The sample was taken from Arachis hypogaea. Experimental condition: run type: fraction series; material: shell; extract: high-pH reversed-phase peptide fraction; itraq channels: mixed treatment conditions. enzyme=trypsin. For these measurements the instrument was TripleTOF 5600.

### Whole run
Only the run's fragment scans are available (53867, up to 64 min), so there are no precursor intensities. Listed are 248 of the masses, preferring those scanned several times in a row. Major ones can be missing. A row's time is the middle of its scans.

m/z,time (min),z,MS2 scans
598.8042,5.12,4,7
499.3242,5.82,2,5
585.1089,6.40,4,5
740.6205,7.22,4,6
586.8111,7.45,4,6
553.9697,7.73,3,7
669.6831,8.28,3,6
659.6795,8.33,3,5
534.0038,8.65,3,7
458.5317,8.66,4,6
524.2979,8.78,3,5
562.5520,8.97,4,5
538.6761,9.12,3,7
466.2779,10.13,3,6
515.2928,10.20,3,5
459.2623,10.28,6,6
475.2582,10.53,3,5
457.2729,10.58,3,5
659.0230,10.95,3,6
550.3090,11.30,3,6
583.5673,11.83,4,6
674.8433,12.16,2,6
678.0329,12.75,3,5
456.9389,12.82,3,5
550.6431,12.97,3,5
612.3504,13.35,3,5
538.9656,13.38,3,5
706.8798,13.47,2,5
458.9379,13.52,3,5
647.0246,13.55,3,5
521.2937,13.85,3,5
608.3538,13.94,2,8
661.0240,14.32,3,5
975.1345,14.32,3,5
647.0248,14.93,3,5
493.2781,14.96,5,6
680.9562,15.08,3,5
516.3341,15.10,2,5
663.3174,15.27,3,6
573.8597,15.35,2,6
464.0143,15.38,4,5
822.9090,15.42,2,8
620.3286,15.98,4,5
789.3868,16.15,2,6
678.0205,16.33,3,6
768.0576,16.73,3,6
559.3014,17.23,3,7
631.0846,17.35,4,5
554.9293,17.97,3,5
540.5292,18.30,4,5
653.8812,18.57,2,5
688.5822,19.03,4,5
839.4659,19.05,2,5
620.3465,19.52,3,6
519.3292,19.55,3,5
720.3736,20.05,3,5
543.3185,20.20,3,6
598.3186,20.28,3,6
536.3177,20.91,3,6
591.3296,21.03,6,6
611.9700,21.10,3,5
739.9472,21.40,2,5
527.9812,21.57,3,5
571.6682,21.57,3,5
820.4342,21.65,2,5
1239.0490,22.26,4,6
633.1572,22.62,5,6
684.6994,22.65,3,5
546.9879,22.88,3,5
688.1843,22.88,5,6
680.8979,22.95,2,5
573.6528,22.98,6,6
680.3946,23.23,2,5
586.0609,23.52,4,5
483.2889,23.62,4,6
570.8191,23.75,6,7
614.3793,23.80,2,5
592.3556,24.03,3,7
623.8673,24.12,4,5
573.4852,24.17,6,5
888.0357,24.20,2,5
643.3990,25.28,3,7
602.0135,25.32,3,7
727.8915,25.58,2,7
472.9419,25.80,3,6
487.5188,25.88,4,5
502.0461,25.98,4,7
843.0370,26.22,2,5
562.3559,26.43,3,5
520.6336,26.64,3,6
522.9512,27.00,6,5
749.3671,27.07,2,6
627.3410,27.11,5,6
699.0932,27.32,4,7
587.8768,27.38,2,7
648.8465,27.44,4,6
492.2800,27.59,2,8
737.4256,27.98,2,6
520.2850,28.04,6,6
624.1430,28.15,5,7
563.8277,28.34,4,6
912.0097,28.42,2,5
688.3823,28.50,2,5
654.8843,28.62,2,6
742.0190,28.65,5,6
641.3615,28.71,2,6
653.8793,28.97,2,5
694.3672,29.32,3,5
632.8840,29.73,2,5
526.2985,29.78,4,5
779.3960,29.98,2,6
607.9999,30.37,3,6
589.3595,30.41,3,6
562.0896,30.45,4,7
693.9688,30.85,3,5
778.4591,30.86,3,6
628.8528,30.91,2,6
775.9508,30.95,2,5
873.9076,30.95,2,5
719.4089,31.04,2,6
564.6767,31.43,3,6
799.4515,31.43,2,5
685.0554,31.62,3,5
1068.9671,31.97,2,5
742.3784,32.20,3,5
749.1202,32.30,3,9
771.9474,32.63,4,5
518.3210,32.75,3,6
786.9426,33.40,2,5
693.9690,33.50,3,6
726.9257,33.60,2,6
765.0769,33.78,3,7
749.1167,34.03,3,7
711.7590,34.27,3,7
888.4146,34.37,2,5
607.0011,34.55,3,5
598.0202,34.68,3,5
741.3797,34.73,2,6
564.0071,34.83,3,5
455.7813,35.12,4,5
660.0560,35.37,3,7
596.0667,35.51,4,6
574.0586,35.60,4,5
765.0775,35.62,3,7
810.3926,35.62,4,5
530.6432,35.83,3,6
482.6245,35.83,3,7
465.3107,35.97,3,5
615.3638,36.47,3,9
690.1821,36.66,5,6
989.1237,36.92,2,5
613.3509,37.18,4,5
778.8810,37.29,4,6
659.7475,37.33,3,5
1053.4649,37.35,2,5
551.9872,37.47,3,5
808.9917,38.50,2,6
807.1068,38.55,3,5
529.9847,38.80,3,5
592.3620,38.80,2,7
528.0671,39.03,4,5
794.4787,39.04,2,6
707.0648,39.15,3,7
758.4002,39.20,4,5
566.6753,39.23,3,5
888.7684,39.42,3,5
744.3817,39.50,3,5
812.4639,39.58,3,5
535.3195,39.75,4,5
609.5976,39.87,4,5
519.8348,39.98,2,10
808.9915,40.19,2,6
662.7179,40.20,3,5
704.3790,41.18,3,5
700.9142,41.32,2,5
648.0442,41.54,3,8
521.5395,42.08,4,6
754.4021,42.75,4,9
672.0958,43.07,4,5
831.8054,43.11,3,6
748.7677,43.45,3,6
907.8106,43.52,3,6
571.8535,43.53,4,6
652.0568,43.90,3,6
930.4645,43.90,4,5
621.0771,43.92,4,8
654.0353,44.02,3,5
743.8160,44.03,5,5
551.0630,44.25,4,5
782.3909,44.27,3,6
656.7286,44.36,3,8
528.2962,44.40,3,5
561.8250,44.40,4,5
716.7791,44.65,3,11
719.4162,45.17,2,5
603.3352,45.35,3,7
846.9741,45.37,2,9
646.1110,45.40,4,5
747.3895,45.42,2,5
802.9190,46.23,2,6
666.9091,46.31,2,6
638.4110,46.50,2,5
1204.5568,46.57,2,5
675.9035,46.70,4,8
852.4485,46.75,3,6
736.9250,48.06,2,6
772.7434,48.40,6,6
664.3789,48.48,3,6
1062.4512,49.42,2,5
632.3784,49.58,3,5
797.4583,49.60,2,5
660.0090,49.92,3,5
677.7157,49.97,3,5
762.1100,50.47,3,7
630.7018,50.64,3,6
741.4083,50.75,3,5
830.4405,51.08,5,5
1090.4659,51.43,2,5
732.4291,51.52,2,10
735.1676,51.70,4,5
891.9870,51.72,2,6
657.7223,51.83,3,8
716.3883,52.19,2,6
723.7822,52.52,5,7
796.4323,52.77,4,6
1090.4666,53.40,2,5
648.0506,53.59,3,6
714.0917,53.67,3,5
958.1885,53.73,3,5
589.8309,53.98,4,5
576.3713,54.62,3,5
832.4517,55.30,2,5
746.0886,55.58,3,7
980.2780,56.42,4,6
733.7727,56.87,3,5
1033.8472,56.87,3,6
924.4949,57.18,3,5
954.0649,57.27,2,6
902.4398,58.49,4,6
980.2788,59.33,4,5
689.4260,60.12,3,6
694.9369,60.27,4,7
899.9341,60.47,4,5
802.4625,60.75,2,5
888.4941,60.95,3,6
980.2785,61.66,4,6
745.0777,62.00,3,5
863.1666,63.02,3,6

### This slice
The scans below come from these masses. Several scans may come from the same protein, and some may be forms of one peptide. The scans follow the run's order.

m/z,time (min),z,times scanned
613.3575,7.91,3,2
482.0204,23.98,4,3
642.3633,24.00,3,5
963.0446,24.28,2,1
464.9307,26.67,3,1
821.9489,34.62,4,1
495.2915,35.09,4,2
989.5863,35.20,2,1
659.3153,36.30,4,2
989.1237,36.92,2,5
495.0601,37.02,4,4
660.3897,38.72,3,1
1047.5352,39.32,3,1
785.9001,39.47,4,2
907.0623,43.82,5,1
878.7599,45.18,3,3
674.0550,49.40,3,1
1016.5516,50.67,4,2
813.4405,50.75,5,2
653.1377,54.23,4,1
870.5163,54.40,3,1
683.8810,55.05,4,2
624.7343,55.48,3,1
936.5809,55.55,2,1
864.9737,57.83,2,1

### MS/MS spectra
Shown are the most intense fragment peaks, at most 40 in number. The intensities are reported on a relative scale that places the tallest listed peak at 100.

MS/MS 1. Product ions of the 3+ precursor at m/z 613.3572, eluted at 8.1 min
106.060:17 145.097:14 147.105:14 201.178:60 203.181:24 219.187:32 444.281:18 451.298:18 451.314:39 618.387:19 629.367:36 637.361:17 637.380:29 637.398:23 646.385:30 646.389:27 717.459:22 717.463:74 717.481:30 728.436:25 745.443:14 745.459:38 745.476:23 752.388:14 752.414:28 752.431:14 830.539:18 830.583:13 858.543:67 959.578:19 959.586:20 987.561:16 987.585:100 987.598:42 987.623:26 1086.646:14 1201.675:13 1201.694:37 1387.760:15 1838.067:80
Peak labels:
ion	m/z
y1	451.314
a3	618.387
b3-NH3	629.367
y3	637.380
b3	646.389
a4	717.463
b4-NH3	728.436
b4	745.459
y4	752.414
b5	858.543
a6	959.586
b6	987.585
b7	1086.646
b8	1201.675
b10	1387.760
Best hit: (+304.21)-RGQVLEVDGEK(+304.21) [confident]

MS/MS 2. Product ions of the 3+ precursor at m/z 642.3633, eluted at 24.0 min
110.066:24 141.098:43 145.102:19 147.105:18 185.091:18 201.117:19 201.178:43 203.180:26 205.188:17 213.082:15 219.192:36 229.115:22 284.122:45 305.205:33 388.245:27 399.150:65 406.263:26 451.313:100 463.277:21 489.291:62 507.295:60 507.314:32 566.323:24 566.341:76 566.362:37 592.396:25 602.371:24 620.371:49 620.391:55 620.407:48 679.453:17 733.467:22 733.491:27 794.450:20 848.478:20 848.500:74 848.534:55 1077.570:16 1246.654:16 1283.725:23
Peak labels:
ion	m/z
DPA internal	284.122
DPAD internal	399.150
b1	406.263
y1	451.313
b2-H2O	489.291
b2	507.314
y2	566.341
a3	592.396
b3-H2O	602.371
b3	620.391
b4	733.467
y4	794.450
b5	848.500
y7	1077.570
b9	1246.654
Best hit: (+304.21)-TTIIDPADDLDK(+304.21) [confident]

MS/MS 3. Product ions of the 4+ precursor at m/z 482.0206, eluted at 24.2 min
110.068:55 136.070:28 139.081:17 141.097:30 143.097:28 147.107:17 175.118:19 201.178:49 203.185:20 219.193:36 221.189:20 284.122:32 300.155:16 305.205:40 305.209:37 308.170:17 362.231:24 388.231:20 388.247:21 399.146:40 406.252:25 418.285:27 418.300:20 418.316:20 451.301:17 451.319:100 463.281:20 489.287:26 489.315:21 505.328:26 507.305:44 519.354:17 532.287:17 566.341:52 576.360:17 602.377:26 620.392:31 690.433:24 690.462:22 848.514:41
Same neutral mass as scan 2, at another charge and at about the same time. Recurring here: that scan's b2, b3, b5, y1 and y2.
Peak labels:
ion	m/z
DPA internal	284.122
y1	451.319
b2	507.305
y2	566.341
b3-H2O	602.377
b3	620.392
b5	848.514
Best hit: (+304.21)-TTIIDPADDLDK(+304.21) [fairly confident]

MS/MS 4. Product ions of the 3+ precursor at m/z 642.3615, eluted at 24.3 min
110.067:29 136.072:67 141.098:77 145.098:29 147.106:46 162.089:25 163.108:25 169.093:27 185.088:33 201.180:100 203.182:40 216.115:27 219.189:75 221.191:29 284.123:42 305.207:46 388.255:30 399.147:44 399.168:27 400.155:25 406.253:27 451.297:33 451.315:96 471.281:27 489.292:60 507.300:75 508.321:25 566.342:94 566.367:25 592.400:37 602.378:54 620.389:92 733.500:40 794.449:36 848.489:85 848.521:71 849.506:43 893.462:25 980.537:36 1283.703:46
The same precursor as scan 2 and at about the same time. Shared peaks include that scan's b1, b3, b5, y1, y2 and y4.
Peak labels:
ion	m/z
DPA internal	284.123
tag ion	305.207
DPAD internal	399.147
b1	406.253
y1	451.315
b2-H2O	489.292
b2	507.300
y2	566.342
a3	592.400
b3-H2O	602.378
b3	620.389
y4	794.449
b5	848.489
y6	980.537
Best hit: (+304.21)-TTIIDPADDLDK(+304.21) [confident]

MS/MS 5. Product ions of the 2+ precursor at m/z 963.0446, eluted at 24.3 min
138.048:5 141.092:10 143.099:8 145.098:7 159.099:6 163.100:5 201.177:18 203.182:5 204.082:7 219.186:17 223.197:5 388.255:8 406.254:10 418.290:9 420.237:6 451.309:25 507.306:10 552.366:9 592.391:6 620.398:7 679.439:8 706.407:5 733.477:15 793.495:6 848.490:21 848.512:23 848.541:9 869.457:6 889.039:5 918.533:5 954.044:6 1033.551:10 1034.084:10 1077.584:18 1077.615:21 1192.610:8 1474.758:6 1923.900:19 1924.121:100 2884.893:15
Same neutral mass as scan 2, at another charge and at about the same time. Recurring here: that scan's b1, b2, b3, b4, b5 and y7.
Peak labels:
ion	m/z
b1	406.254
b2	507.306
a3	592.391
b3	620.398
y3	679.439
b4	733.477
b5	848.512
p-H2O 2+	954.044
y7	1077.584
y8	1192.610
b11	1474.758
Best hit: (+304.21)-TTIIDPADDLDK(+304.21) [confident]

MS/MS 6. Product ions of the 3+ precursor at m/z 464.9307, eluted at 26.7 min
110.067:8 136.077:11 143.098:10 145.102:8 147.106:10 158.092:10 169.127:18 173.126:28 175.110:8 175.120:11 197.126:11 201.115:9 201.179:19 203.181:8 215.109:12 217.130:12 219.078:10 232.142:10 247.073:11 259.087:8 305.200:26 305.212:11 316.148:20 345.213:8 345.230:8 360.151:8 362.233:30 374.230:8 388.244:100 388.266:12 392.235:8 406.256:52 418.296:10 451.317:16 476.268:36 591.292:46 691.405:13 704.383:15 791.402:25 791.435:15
Peak labels:
ion	m/z
y1-NH3	158.092
y1	175.120
y2	232.142
y3	345.230
b1	406.256
y4	476.268
y5	591.292
y6	704.383
y7	791.402
Best hit: (+304.21)-TPVSLDMLGR [confident]

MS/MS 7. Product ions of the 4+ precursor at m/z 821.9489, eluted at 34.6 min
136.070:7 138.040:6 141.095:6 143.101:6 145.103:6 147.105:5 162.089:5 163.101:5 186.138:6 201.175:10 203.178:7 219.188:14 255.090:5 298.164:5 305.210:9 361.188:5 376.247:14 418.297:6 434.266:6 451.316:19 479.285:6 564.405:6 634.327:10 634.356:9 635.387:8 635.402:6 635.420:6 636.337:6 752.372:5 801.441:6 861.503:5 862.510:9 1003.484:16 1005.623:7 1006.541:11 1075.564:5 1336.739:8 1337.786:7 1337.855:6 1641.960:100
Peak labels:
ion	m/z
tag ion	305.210
y1	451.316
b3	634.327
y3	635.402
y5	861.503
b7	1003.484
Best hit: (+304.21)-EAEPSNAAVESEPLPSIIAVDPEPSK(+304.21) [tentative]

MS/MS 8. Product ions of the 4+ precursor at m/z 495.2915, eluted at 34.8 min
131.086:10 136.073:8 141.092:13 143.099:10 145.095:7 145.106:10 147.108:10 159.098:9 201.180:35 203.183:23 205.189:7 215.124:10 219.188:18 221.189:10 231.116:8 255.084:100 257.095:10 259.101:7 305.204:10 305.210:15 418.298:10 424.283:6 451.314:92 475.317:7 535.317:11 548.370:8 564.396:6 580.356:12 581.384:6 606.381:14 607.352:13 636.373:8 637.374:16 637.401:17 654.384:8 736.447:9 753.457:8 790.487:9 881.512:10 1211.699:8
Peak labels:
ion	m/z
a1	424.283
y1	451.314
b2-H2O	535.317
y2	564.396
b3-H2O	636.373
b3	654.384
b4	753.457
b5	881.512
Best hit: (+304.21)-FTTVQFTGEVLK(+304.21) [fairly confident]

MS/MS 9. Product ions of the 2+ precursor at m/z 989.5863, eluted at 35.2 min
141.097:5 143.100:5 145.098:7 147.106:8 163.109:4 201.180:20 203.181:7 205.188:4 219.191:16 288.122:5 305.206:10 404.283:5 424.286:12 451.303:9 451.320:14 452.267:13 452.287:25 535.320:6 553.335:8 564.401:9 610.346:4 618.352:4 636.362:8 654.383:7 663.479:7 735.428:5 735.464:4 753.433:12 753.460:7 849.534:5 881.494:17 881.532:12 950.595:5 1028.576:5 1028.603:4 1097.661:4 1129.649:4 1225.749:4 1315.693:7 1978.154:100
The same neutral mass as scan 8, at another charge and at about the same time. Recurring here: that scan's b3, b5, y1 and y2.
Peak labels:
ion	m/z
TGE internal	288.122
a1	424.286
y1	451.320
b1	452.287
b2-H2O	535.320
b2	553.335
y2	564.401
b3-H2O	636.362
b3	654.383
y3	663.479
b4-H2O	735.428
b4	753.433
y5	849.534
b5	881.494
y6	950.595
b6	1028.576
y7	1097.661
b7	1129.649
b9	1315.693
p	1978.154
Best hit: (+304.21)-FTTVQFTGEVLK(+304.21) [confident]

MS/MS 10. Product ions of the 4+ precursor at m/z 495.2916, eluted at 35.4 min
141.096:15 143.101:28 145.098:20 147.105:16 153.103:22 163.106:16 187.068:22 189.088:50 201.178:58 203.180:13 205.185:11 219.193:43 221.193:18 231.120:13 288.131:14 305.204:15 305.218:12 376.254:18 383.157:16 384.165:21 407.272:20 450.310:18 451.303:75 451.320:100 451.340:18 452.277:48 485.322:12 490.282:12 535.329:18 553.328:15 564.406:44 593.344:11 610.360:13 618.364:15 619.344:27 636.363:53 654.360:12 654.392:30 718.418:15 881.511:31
Same precursor as scan 8. The peaks in common include scan 8's b5, y1 and y2.
Peak labels:
ion	m/z
y1	451.320
b1	452.277
b2	553.328
y2	564.406
b3-H2O	636.363
y9-NH3 2+	654.392
b5	881.511
Best hit: (+304.21)-FTTVQFTGEVLK(+304.21) [fairly confident]

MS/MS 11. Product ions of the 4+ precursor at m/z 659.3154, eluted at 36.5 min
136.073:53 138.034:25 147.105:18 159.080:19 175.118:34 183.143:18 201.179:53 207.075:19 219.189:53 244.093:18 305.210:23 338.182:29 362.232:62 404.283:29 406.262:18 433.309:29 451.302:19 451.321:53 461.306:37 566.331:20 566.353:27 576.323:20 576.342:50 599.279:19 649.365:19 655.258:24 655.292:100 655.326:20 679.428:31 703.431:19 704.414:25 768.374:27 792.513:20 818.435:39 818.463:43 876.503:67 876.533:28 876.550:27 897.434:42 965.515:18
Peak labels:
ion	m/z
y1	175.118
y2	338.182
b1	362.232
a2	433.309
b2	461.306
b3	576.323
y5	655.292
y6	768.374
b5	818.435
b6	965.515
Best hit: (+304.21)-GVDQNFQDEEGTLEIGMEYR [fairly confident]

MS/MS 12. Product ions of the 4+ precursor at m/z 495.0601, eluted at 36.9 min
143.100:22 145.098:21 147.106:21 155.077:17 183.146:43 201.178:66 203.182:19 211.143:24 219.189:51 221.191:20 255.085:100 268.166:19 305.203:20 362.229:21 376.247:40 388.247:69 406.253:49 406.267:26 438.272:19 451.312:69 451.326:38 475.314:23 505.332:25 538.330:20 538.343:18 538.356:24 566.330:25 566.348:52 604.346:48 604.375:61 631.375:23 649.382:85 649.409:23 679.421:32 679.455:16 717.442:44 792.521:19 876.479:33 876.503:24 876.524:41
Peak labels:
ion	m/z
GPL internal	268.166
y4-NH3 2+	388.247
b1	406.267
y1	451.312
b2	505.332
y2	566.348
b4-H2O	631.375
b4	649.382
y3	679.421
y4	792.521
b7	876.503
Best hit: (+304.21)-TVSGVAGPLVILDK(+304.21) [confident]

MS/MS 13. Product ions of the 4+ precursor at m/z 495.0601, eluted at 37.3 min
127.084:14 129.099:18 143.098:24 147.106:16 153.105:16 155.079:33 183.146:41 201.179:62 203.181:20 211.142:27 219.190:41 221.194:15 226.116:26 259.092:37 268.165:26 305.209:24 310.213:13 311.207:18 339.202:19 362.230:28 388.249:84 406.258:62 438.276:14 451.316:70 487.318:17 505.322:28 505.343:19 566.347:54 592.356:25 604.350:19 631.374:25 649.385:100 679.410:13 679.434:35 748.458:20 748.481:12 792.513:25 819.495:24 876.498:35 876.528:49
Same precursor as scan 12 and at about the same time. The peaks in common include that scan's b1, b2, b4, b7, y1, y2, y3 and y4.
Peak labels:
ion	m/z
PL internal	211.142
GPL internal	268.165
PLV internal	310.213
AGPL internal	339.202
y4-NH3 2+	388.249
b1	406.258
y1	451.316
b2-H2O	487.318
b2	505.322
y2	566.347
b3	592.356
b4-H2O	631.374
b4	649.385
y3	679.434
b5	748.458
y4	792.513
b6	819.495
b7	876.498
Best hit: (+304.21)-TVSGVAGPLVILDK(+304.21) [confident]

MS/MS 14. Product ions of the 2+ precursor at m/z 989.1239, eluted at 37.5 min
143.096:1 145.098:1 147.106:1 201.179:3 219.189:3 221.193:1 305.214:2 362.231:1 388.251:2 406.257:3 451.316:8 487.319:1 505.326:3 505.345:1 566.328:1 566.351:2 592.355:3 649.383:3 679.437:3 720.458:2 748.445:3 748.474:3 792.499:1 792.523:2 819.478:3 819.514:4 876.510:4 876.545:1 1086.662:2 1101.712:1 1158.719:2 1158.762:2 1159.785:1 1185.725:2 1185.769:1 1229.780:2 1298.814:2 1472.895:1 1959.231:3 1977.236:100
Same neutral mass as scan 12, at another charge. The peaks in common include that scan's b1, b2, b4, b7, y1, y2, y3 and y4.
Peak labels:
ion	m/z
tag ion	305.214
b1	406.257
y1	451.316
b2-H2O	487.319
b2	505.326
y2	566.351
b3	592.355
b4	649.383
y3	679.437
a5	720.458
b5	748.445
y4	792.523
b6	819.478
b7	876.510
b9	1086.662
y7	1101.712
y8	1158.719
b10	1185.725
y9	1229.780
b11	1298.814
y12	1472.895
Best hit: (+304.21)-TVSGVAGPLVILDK(+304.21) [confident]

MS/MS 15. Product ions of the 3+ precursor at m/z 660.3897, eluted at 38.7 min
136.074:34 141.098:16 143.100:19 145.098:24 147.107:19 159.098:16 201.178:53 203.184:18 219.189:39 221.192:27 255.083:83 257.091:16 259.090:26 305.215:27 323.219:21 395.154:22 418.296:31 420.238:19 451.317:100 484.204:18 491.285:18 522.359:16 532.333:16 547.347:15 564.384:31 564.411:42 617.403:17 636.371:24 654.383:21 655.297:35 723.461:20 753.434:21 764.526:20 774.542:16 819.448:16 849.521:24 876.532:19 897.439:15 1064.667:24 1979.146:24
Peak labels:
ion	m/z
y1	451.317
y2	564.411
b3-H2O	636.371
b3	654.383
b4	753.434
y5	849.521
Best hit: (+304.21)-FTTVQFTGEVLK(+304.21) with an M+1 precursor [leaning]

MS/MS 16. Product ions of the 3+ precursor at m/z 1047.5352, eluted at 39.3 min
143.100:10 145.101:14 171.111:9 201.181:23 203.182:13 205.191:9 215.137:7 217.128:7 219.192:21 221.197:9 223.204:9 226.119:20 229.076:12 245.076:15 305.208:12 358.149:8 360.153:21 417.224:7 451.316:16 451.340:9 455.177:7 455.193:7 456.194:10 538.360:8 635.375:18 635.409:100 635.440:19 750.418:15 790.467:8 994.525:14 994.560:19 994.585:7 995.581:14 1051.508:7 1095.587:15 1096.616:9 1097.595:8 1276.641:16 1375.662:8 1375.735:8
Peak labels:
ion	m/z
y1	451.316
b4	455.177
PQND internal	455.193
y2	538.360
y3	635.409
y4	750.418
K(+304.21)EEV internal	790.467
y6	994.560
y7	1095.587
b9	1375.662
Best hit: (+42.01)-ADEPQNDMK(+304.21)EEVAEITPFDPSK(+304.21) [fairly confident]

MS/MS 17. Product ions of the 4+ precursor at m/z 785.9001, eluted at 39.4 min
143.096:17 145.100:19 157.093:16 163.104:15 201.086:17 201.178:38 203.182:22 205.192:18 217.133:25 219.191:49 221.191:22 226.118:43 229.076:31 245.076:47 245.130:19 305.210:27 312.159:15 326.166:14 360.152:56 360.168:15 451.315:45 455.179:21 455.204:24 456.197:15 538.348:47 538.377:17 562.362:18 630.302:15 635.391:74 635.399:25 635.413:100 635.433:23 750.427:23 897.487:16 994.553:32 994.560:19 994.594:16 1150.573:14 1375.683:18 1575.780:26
Same neutral mass as scan 16, at another charge and at about the same time. Recurring here: that scan's b4, y1, y2, y3, y4 and y6.
Peak labels:
ion	m/z
a2	201.086
tag ion	305.210
PFD internal	360.152
y1	451.315
b4	455.179
y2	538.348
y3	635.399
y4	750.427
y5	897.487
y6	994.553
Best hit: (+42.01)-ADEPQNDMK(+304.21)EEVAEITPFDPSK(+304.21) [fairly confident]

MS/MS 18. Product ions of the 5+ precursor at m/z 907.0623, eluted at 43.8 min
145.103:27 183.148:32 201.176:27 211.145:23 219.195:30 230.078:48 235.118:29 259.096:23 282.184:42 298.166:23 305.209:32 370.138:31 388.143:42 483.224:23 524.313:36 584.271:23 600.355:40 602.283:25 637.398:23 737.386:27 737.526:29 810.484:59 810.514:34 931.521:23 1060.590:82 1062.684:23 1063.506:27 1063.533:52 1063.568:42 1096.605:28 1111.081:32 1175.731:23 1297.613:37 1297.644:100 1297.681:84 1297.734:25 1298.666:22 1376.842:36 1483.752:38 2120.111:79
Peak labels:
ion	m/z
y5	600.355
b1	737.526
y7	810.484
b11 2+	931.521
b4	1062.684
b15 2+	1096.605
b7	1376.842
Best hit: (+304.21)-K(+304.21)PVEISNLNEESGDAVEDLDDVAEQDEGDPISLQPR [tentative]

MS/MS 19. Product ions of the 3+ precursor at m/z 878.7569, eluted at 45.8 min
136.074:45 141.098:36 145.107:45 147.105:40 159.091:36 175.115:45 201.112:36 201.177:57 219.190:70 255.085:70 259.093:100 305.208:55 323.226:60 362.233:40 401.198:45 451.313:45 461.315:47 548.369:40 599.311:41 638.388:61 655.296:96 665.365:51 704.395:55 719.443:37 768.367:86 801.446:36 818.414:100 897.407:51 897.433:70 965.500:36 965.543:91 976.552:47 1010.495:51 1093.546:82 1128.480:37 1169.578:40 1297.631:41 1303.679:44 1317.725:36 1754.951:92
The same neutral mass as scan 11, in a different charge state, but 9 min later. Shared peaks include that scan's b1, b6, y5 and y6.
Peak labels:
ion	m/z
Y immonium	136.074
b1	362.233
y5	655.296
b4	704.395
y6	768.367
y7	897.407
b6	965.500
y8	1010.495
b7	1093.546
y19-NH3 2+	1128.480
y11	1297.631
Best hit: (+304.21)-GVDQNFQDEEGTLEIGMEYR [fairly confident]

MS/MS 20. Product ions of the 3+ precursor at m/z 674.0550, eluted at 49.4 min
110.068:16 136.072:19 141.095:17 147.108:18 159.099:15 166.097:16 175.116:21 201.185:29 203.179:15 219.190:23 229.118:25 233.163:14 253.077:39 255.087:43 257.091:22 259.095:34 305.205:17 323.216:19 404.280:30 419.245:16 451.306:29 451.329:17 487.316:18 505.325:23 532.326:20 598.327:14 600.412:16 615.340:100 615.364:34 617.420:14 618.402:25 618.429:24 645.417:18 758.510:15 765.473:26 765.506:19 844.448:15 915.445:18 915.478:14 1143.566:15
Peak labels:
ion	m/z
y1	175.116
b1	404.280
b2-H2O	487.316
b2	505.325
y5	615.340
b3	618.402
b4	765.473
y8	915.445
Best hit: (+304.21)-VTLFLNLANDPTIER [confident]

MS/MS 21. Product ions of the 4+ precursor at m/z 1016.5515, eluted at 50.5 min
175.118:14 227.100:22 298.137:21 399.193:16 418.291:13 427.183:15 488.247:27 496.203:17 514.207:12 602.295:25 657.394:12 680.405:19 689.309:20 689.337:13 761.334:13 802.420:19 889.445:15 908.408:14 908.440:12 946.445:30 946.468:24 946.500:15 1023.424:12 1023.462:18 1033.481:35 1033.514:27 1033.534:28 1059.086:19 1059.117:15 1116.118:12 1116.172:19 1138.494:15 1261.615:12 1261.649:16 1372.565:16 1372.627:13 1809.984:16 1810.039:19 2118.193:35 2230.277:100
Peak labels:
ion	m/z
y1	175.118
b1	418.291
y4	488.247
y5	602.295
y7	802.420
y8	889.445
y9	946.468
y10	1033.481
y12	1261.615
Best hit: (+304.21)-IFNGSGK(+304.21)PIDNGPPILPEAYLDISGSSINPSER [fairly confident]

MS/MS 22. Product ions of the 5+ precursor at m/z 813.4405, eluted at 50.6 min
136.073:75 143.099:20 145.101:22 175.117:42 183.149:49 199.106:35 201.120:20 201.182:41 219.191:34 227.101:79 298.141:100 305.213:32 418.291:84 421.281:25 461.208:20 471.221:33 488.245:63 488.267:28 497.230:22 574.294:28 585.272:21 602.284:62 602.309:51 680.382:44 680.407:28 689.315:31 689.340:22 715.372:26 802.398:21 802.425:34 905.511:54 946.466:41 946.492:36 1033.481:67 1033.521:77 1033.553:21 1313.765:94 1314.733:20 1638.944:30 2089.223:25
The same neutral mass as scan 21, at another charge and at about the same time. Shared peaks include that scan's b1, y1, y4, y5, y9 and y10.
Peak labels:
ion	m/z
Y immonium	136.073
y1	175.117
b1	418.291
PPIL internal	421.281
y4-NH3	471.221
y4	488.245
PIDNG internal	497.230
y5-NH3	585.272
y5	602.284
y6	715.372
y7	802.398
y9	946.466
y10	1033.481
Best hit: (+304.21)-IFNGSGK(+304.21)PIDNGPPILPEAYLDISGSSINPSER [fairly confident]

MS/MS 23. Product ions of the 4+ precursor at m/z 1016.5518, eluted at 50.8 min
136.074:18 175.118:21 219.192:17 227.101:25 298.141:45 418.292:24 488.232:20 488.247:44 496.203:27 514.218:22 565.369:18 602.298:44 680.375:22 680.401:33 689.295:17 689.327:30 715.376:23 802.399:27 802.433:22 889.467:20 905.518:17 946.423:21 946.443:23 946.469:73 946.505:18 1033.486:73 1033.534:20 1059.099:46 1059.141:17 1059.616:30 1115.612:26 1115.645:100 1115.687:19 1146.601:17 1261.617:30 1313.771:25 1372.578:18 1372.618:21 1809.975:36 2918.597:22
Same precursor as scan 21 and at about the same time. Recurring here: scan 21's b1, y1, y4, y5, y9, y10 and y12.
Peak labels:
ion	m/z
Y immonium	136.074
y1	175.118
PEA internal	298.141
b1	418.292
y4	488.247
b2	565.369
y5	602.298
y6	715.376
y7	802.399
y9	946.469
y10	1033.486
y12	1261.617
Best hit: (+304.21)-IFNGSGK(+304.21)PIDNGPPILPEAYLDISGSSINPSER [fairly confident]

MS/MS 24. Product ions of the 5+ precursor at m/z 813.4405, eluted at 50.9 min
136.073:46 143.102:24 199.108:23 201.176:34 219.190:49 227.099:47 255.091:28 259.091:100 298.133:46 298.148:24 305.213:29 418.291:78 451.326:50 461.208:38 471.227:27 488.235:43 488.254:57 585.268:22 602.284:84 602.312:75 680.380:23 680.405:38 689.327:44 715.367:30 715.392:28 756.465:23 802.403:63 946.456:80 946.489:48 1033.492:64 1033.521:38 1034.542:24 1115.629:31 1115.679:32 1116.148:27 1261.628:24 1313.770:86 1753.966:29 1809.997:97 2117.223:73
Same precursor as scan 22 and at about the same time. The peaks in common include scan 22's b1, y4, y5, y6, y7, y9 and y10.
Peak labels:
ion	m/z
Y immonium	136.073
tag ion	305.213
b1	418.291
y4-NH3	471.227
y4	488.254
y5-NH3	585.268
y5	602.284
y6	715.367
y7	802.403
y9	946.456
y10	1033.492
Best hit: (+304.21)-IFNGSGK(+304.21)PIDNGPPILPEAYLDISGSSINPSER [tentative]

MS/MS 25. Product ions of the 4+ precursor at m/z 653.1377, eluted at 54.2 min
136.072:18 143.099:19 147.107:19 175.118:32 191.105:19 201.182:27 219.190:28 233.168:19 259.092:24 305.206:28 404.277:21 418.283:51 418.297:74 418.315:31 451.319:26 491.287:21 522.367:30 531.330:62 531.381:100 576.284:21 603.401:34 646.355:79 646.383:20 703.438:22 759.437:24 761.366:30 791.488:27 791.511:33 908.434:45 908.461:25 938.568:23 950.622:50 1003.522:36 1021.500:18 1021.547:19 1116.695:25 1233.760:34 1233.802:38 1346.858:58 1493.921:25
Peak labels:
ion	m/z
y1	175.118
b1	404.277
y5	531.330
y6	646.355
y7	759.437
b3	950.622
y9	1003.522
b5-H2O	1116.695
b6	1233.760
b7	1346.858
b8	1493.921
Best hit: (+304.21)-VNK(+304.21)PSVIFIDEIDALATR [confident]

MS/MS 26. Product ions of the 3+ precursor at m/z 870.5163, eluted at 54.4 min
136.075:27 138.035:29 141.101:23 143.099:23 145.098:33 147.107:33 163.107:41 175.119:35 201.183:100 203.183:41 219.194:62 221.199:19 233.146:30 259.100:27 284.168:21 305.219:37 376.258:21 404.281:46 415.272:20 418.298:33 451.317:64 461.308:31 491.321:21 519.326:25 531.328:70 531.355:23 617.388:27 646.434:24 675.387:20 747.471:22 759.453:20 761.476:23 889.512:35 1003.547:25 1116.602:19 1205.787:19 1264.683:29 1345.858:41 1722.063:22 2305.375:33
The same neutral mass as scan 25, at another charge and at about the same time. Recurring here: that scan's b1, y1 and y5.
Peak labels:
ion	m/z
y1	175.119
b1	404.281
y5	531.328
b6 2+	617.388
b8 2+	747.471
y10	1116.602
b10	1722.063
Best hit: (+304.21)-VNK(+304.21)PSVIFIDEIDALATR [fairly confident]

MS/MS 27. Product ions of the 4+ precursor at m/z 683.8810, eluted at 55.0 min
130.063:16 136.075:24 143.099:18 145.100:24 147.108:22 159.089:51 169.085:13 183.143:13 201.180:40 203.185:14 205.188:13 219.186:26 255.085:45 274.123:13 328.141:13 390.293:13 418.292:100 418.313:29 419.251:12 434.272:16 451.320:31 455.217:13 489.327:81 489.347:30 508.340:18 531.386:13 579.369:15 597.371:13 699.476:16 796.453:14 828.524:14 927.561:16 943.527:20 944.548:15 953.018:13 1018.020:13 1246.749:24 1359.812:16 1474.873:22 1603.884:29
Peak labels:
ion	m/z
b1	418.292
y1	451.320
PIED internal	455.217
b2	489.327
y2	508.340
y3	579.369
b4	699.476
b5	828.524
b6	943.527
y9	1359.812
y11	1603.884
Best hit: (+304.21)-LAPIEDWEDLWRPDLAGK(+304.21) [confident]

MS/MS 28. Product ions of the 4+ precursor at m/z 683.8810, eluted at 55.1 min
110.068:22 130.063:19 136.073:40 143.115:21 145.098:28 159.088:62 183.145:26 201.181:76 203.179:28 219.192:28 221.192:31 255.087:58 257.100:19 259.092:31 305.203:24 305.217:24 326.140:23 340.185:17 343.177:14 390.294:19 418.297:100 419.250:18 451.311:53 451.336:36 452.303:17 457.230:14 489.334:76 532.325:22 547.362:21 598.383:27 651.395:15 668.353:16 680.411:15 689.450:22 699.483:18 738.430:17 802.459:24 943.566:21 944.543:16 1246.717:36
Same precursor as scan 27 and at about the same time. Recurring here: scan 27's b1, b2, b4 and y1.
Peak labels:
ion	m/z
PIE internal	340.185
a1	390.294
b1	418.297
y1	451.311
b2	489.334
y9 2+	680.411
b4	699.483
y8	1246.717
Best hit: (+304.21)-LAPIEDWEDLWRPDLAGK(+304.21) [fairly confident]

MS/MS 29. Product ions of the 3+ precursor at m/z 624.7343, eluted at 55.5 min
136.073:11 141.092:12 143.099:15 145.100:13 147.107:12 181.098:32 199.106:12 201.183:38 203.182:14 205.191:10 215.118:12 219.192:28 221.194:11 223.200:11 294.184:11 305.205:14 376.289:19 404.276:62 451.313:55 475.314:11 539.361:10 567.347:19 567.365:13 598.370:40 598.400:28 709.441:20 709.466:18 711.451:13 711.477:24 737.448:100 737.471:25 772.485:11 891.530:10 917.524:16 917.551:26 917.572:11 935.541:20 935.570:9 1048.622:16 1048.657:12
Peak labels:
ion	m/z
Y immonium	136.073
PT internal	199.106
a1	376.289
b1	404.276
y1	451.313
b2	567.347
y2	598.370
y3	711.477
b4	737.448
b6-H2O	917.551
b6	935.541
b7	1048.622
Best hit: (+304.21)-VYGLPTLILFK(+304.21) [confident]

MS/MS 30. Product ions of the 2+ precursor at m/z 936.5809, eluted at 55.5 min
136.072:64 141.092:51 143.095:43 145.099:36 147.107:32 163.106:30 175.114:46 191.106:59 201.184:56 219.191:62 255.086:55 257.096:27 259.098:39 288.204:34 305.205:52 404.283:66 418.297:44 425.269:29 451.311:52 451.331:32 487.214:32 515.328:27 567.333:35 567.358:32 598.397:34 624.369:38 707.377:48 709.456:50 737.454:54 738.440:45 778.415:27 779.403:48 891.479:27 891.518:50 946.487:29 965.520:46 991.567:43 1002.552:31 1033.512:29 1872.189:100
Peak labels:
ion	m/z
b1	404.283
b3	624.369
a4	709.456
b4	737.454
p	1872.189
Best hit: (+304.21)-VYGLPTLILFK(+304.21) [fairly confident]

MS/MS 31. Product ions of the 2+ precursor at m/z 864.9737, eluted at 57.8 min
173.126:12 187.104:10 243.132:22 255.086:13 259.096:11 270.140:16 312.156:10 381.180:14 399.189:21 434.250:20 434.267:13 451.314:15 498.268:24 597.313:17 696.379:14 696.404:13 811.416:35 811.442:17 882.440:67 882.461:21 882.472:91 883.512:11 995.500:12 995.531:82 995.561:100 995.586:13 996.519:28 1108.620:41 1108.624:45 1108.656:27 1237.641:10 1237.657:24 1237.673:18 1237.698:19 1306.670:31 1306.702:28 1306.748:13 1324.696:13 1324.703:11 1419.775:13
Peak labels:
ion	m/z
b1	434.250
b2	597.313
b3	696.379
b4	811.416
b5	882.461
b6	995.531
b7	1108.620
b8	1237.657
b9-H2O	1306.670
b9	1324.696
b10-H2O	1419.775
Best hit: (+304.21)-EYVDALLESISVS [confident]

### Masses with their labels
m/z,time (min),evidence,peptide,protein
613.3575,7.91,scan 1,(+304.21)-RGQVLEVDGEK(+304.21),Vacuolar proton pump subunit B (A0A445BE58)
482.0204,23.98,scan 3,(+304.21)-TTIIDPADDLDK(+304.21),Eukaryotic translation initiation factor 2 subunit beta (A0A445EVB2)
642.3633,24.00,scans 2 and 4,(+304.21)-TTIIDPADDLDK(+304.21),Eukaryotic translation initiation factor 2 subunit beta (A0A445EVB2)
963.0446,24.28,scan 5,(+304.21)-TTIIDPADDLDK(+304.21),Eukaryotic translation initiation factor 2 subunit beta (A0A445EVB2)
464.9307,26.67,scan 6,(+304.21)-TPVSLDMLGR,Vacuolar proton pump subunit B (A0A445BE58)
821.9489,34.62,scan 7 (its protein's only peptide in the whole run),(+304.21)-EAEPSNAAVESEPLPSIIAVDPEPSK(+304.21) (uncertain),"Proton pump-interactor (A0A445B0V3), if the peptide is right (rests on one peptide)"
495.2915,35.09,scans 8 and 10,(+304.21)-FTTVQFTGEVLK(+304.21),Vacuolar proton pump subunit B (A0A445BE58)
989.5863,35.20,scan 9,(+304.21)-FTTVQFTGEVLK(+304.21),Vacuolar proton pump subunit B (A0A445BE58)
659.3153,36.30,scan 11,(+304.21)-GVDQNFQDEEGTLEIGMEYR,Vacuolar proton pump subunit B (A0A445BE58)
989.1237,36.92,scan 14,(+304.21)-TVSGVAGPLVILDK(+304.21),Vacuolar proton pump subunit B (A0A445BE58)
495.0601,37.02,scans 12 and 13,(+304.21)-TVSGVAGPLVILDK(+304.21),Vacuolar proton pump subunit B (A0A445BE58)
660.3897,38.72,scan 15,(+304.21)-FTTVQFTGEVLK(+304.21) with an M+1 precursor (uncertain),"Vacuolar proton pump subunit B (A0A445BE58), if the peptide is right"
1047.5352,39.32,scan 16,(+42.01)-ADEPQNDMK(+304.21)EEVAEITPFDPSK(+304.21),Eukaryotic translation initiation factor 2 subunit beta (A0A445EVB2)
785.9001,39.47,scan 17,(+42.01)-ADEPQNDMK(+304.21)EEVAEITPFDPSK(+304.21),Eukaryotic translation initiation factor 2 subunit beta (A0A445EVB2)
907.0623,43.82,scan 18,(+304.21)-K(+304.21)PVEISNLNEESGDAVEDLDDVAEQDEGDPISLQPR (uncertain),"Eukaryotic translation initiation factor 2 subunit beta (A0A445EVB2), if the peptide is right"
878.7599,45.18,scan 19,(+304.21)-GVDQNFQDEEGTLEIGMEYR,Vacuolar proton pump subunit B (A0A445BE58)
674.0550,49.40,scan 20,(+304.21)-VTLFLNLANDPTIER,Vacuolar proton pump subunit B (A0A445BE58)
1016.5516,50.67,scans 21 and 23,(+304.21)-IFNGSGK(+304.21)PIDNGPPILPEAYLDISGSSINPSER,Vacuolar proton pump subunit B (A0A445BE58)
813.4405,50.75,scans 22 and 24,(+304.21)-IFNGSGK(+304.21)PIDNGPPILPEAYLDISGSSINPSER,Vacuolar proton pump subunit B (A0A445BE58)
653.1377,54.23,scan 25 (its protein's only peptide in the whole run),(+304.21)-VNK(+304.21)PSVIFIDEIDALATR,AAA+ ATPase domain-containing protein (A0A444ZZQ0) (rests on one peptide)
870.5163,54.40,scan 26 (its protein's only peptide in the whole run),(+304.21)-VNK(+304.21)PSVIFIDEIDALATR,AAA+ ATPase domain-containing protein (A0A444ZZQ0) (rests on one peptide)
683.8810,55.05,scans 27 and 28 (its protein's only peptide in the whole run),(+304.21)-LAPIEDWEDLWRPDLAGK(+304.21),Uncharacterized protein (A0A444WWA2) (rests on one peptide)
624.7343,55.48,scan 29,(+304.21)-VYGLPTLILFK(+304.21),Thioredoxin X (A0A6B9VFG3)
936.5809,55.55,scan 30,(+304.21)-VYGLPTLILFK(+304.21),Thioredoxin X (A0A6B9VFG3)
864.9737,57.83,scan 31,(+304.21)-EYVDALLESISVS,Thioredoxin X (A0A6B9VFG3)

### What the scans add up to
- Scans 1, 6, 8, 9, 10, 11, 12, 13, 14, 19, 20, 21, 22 and 23: 7 peptides of Vacuolar proton pump subunit B (Ahy_A09g041904, A0A445BE58). These scans cover residues 2-35, 56-66, 82-136 and 235-249 of its 557 residues. Scans 15 and 24 may belong here too.
- Scans 2, 3, 4, 5, 16 and 17: 2 peptides of Eukaryotic translation initiation factor 2 subunit beta (Ahy_A01g004229, A0A445EVB2). These scans cover residues 2-23 and 30-41 of its 267 residues. Scan 18 may belong here too.
- Scans 29, 30 and 31: 2 peptides of Thioredoxin X (DS421_19g670240, A0A6B9VFG3). These scans cover residues 133-143 and 164-176 of its 176 residues.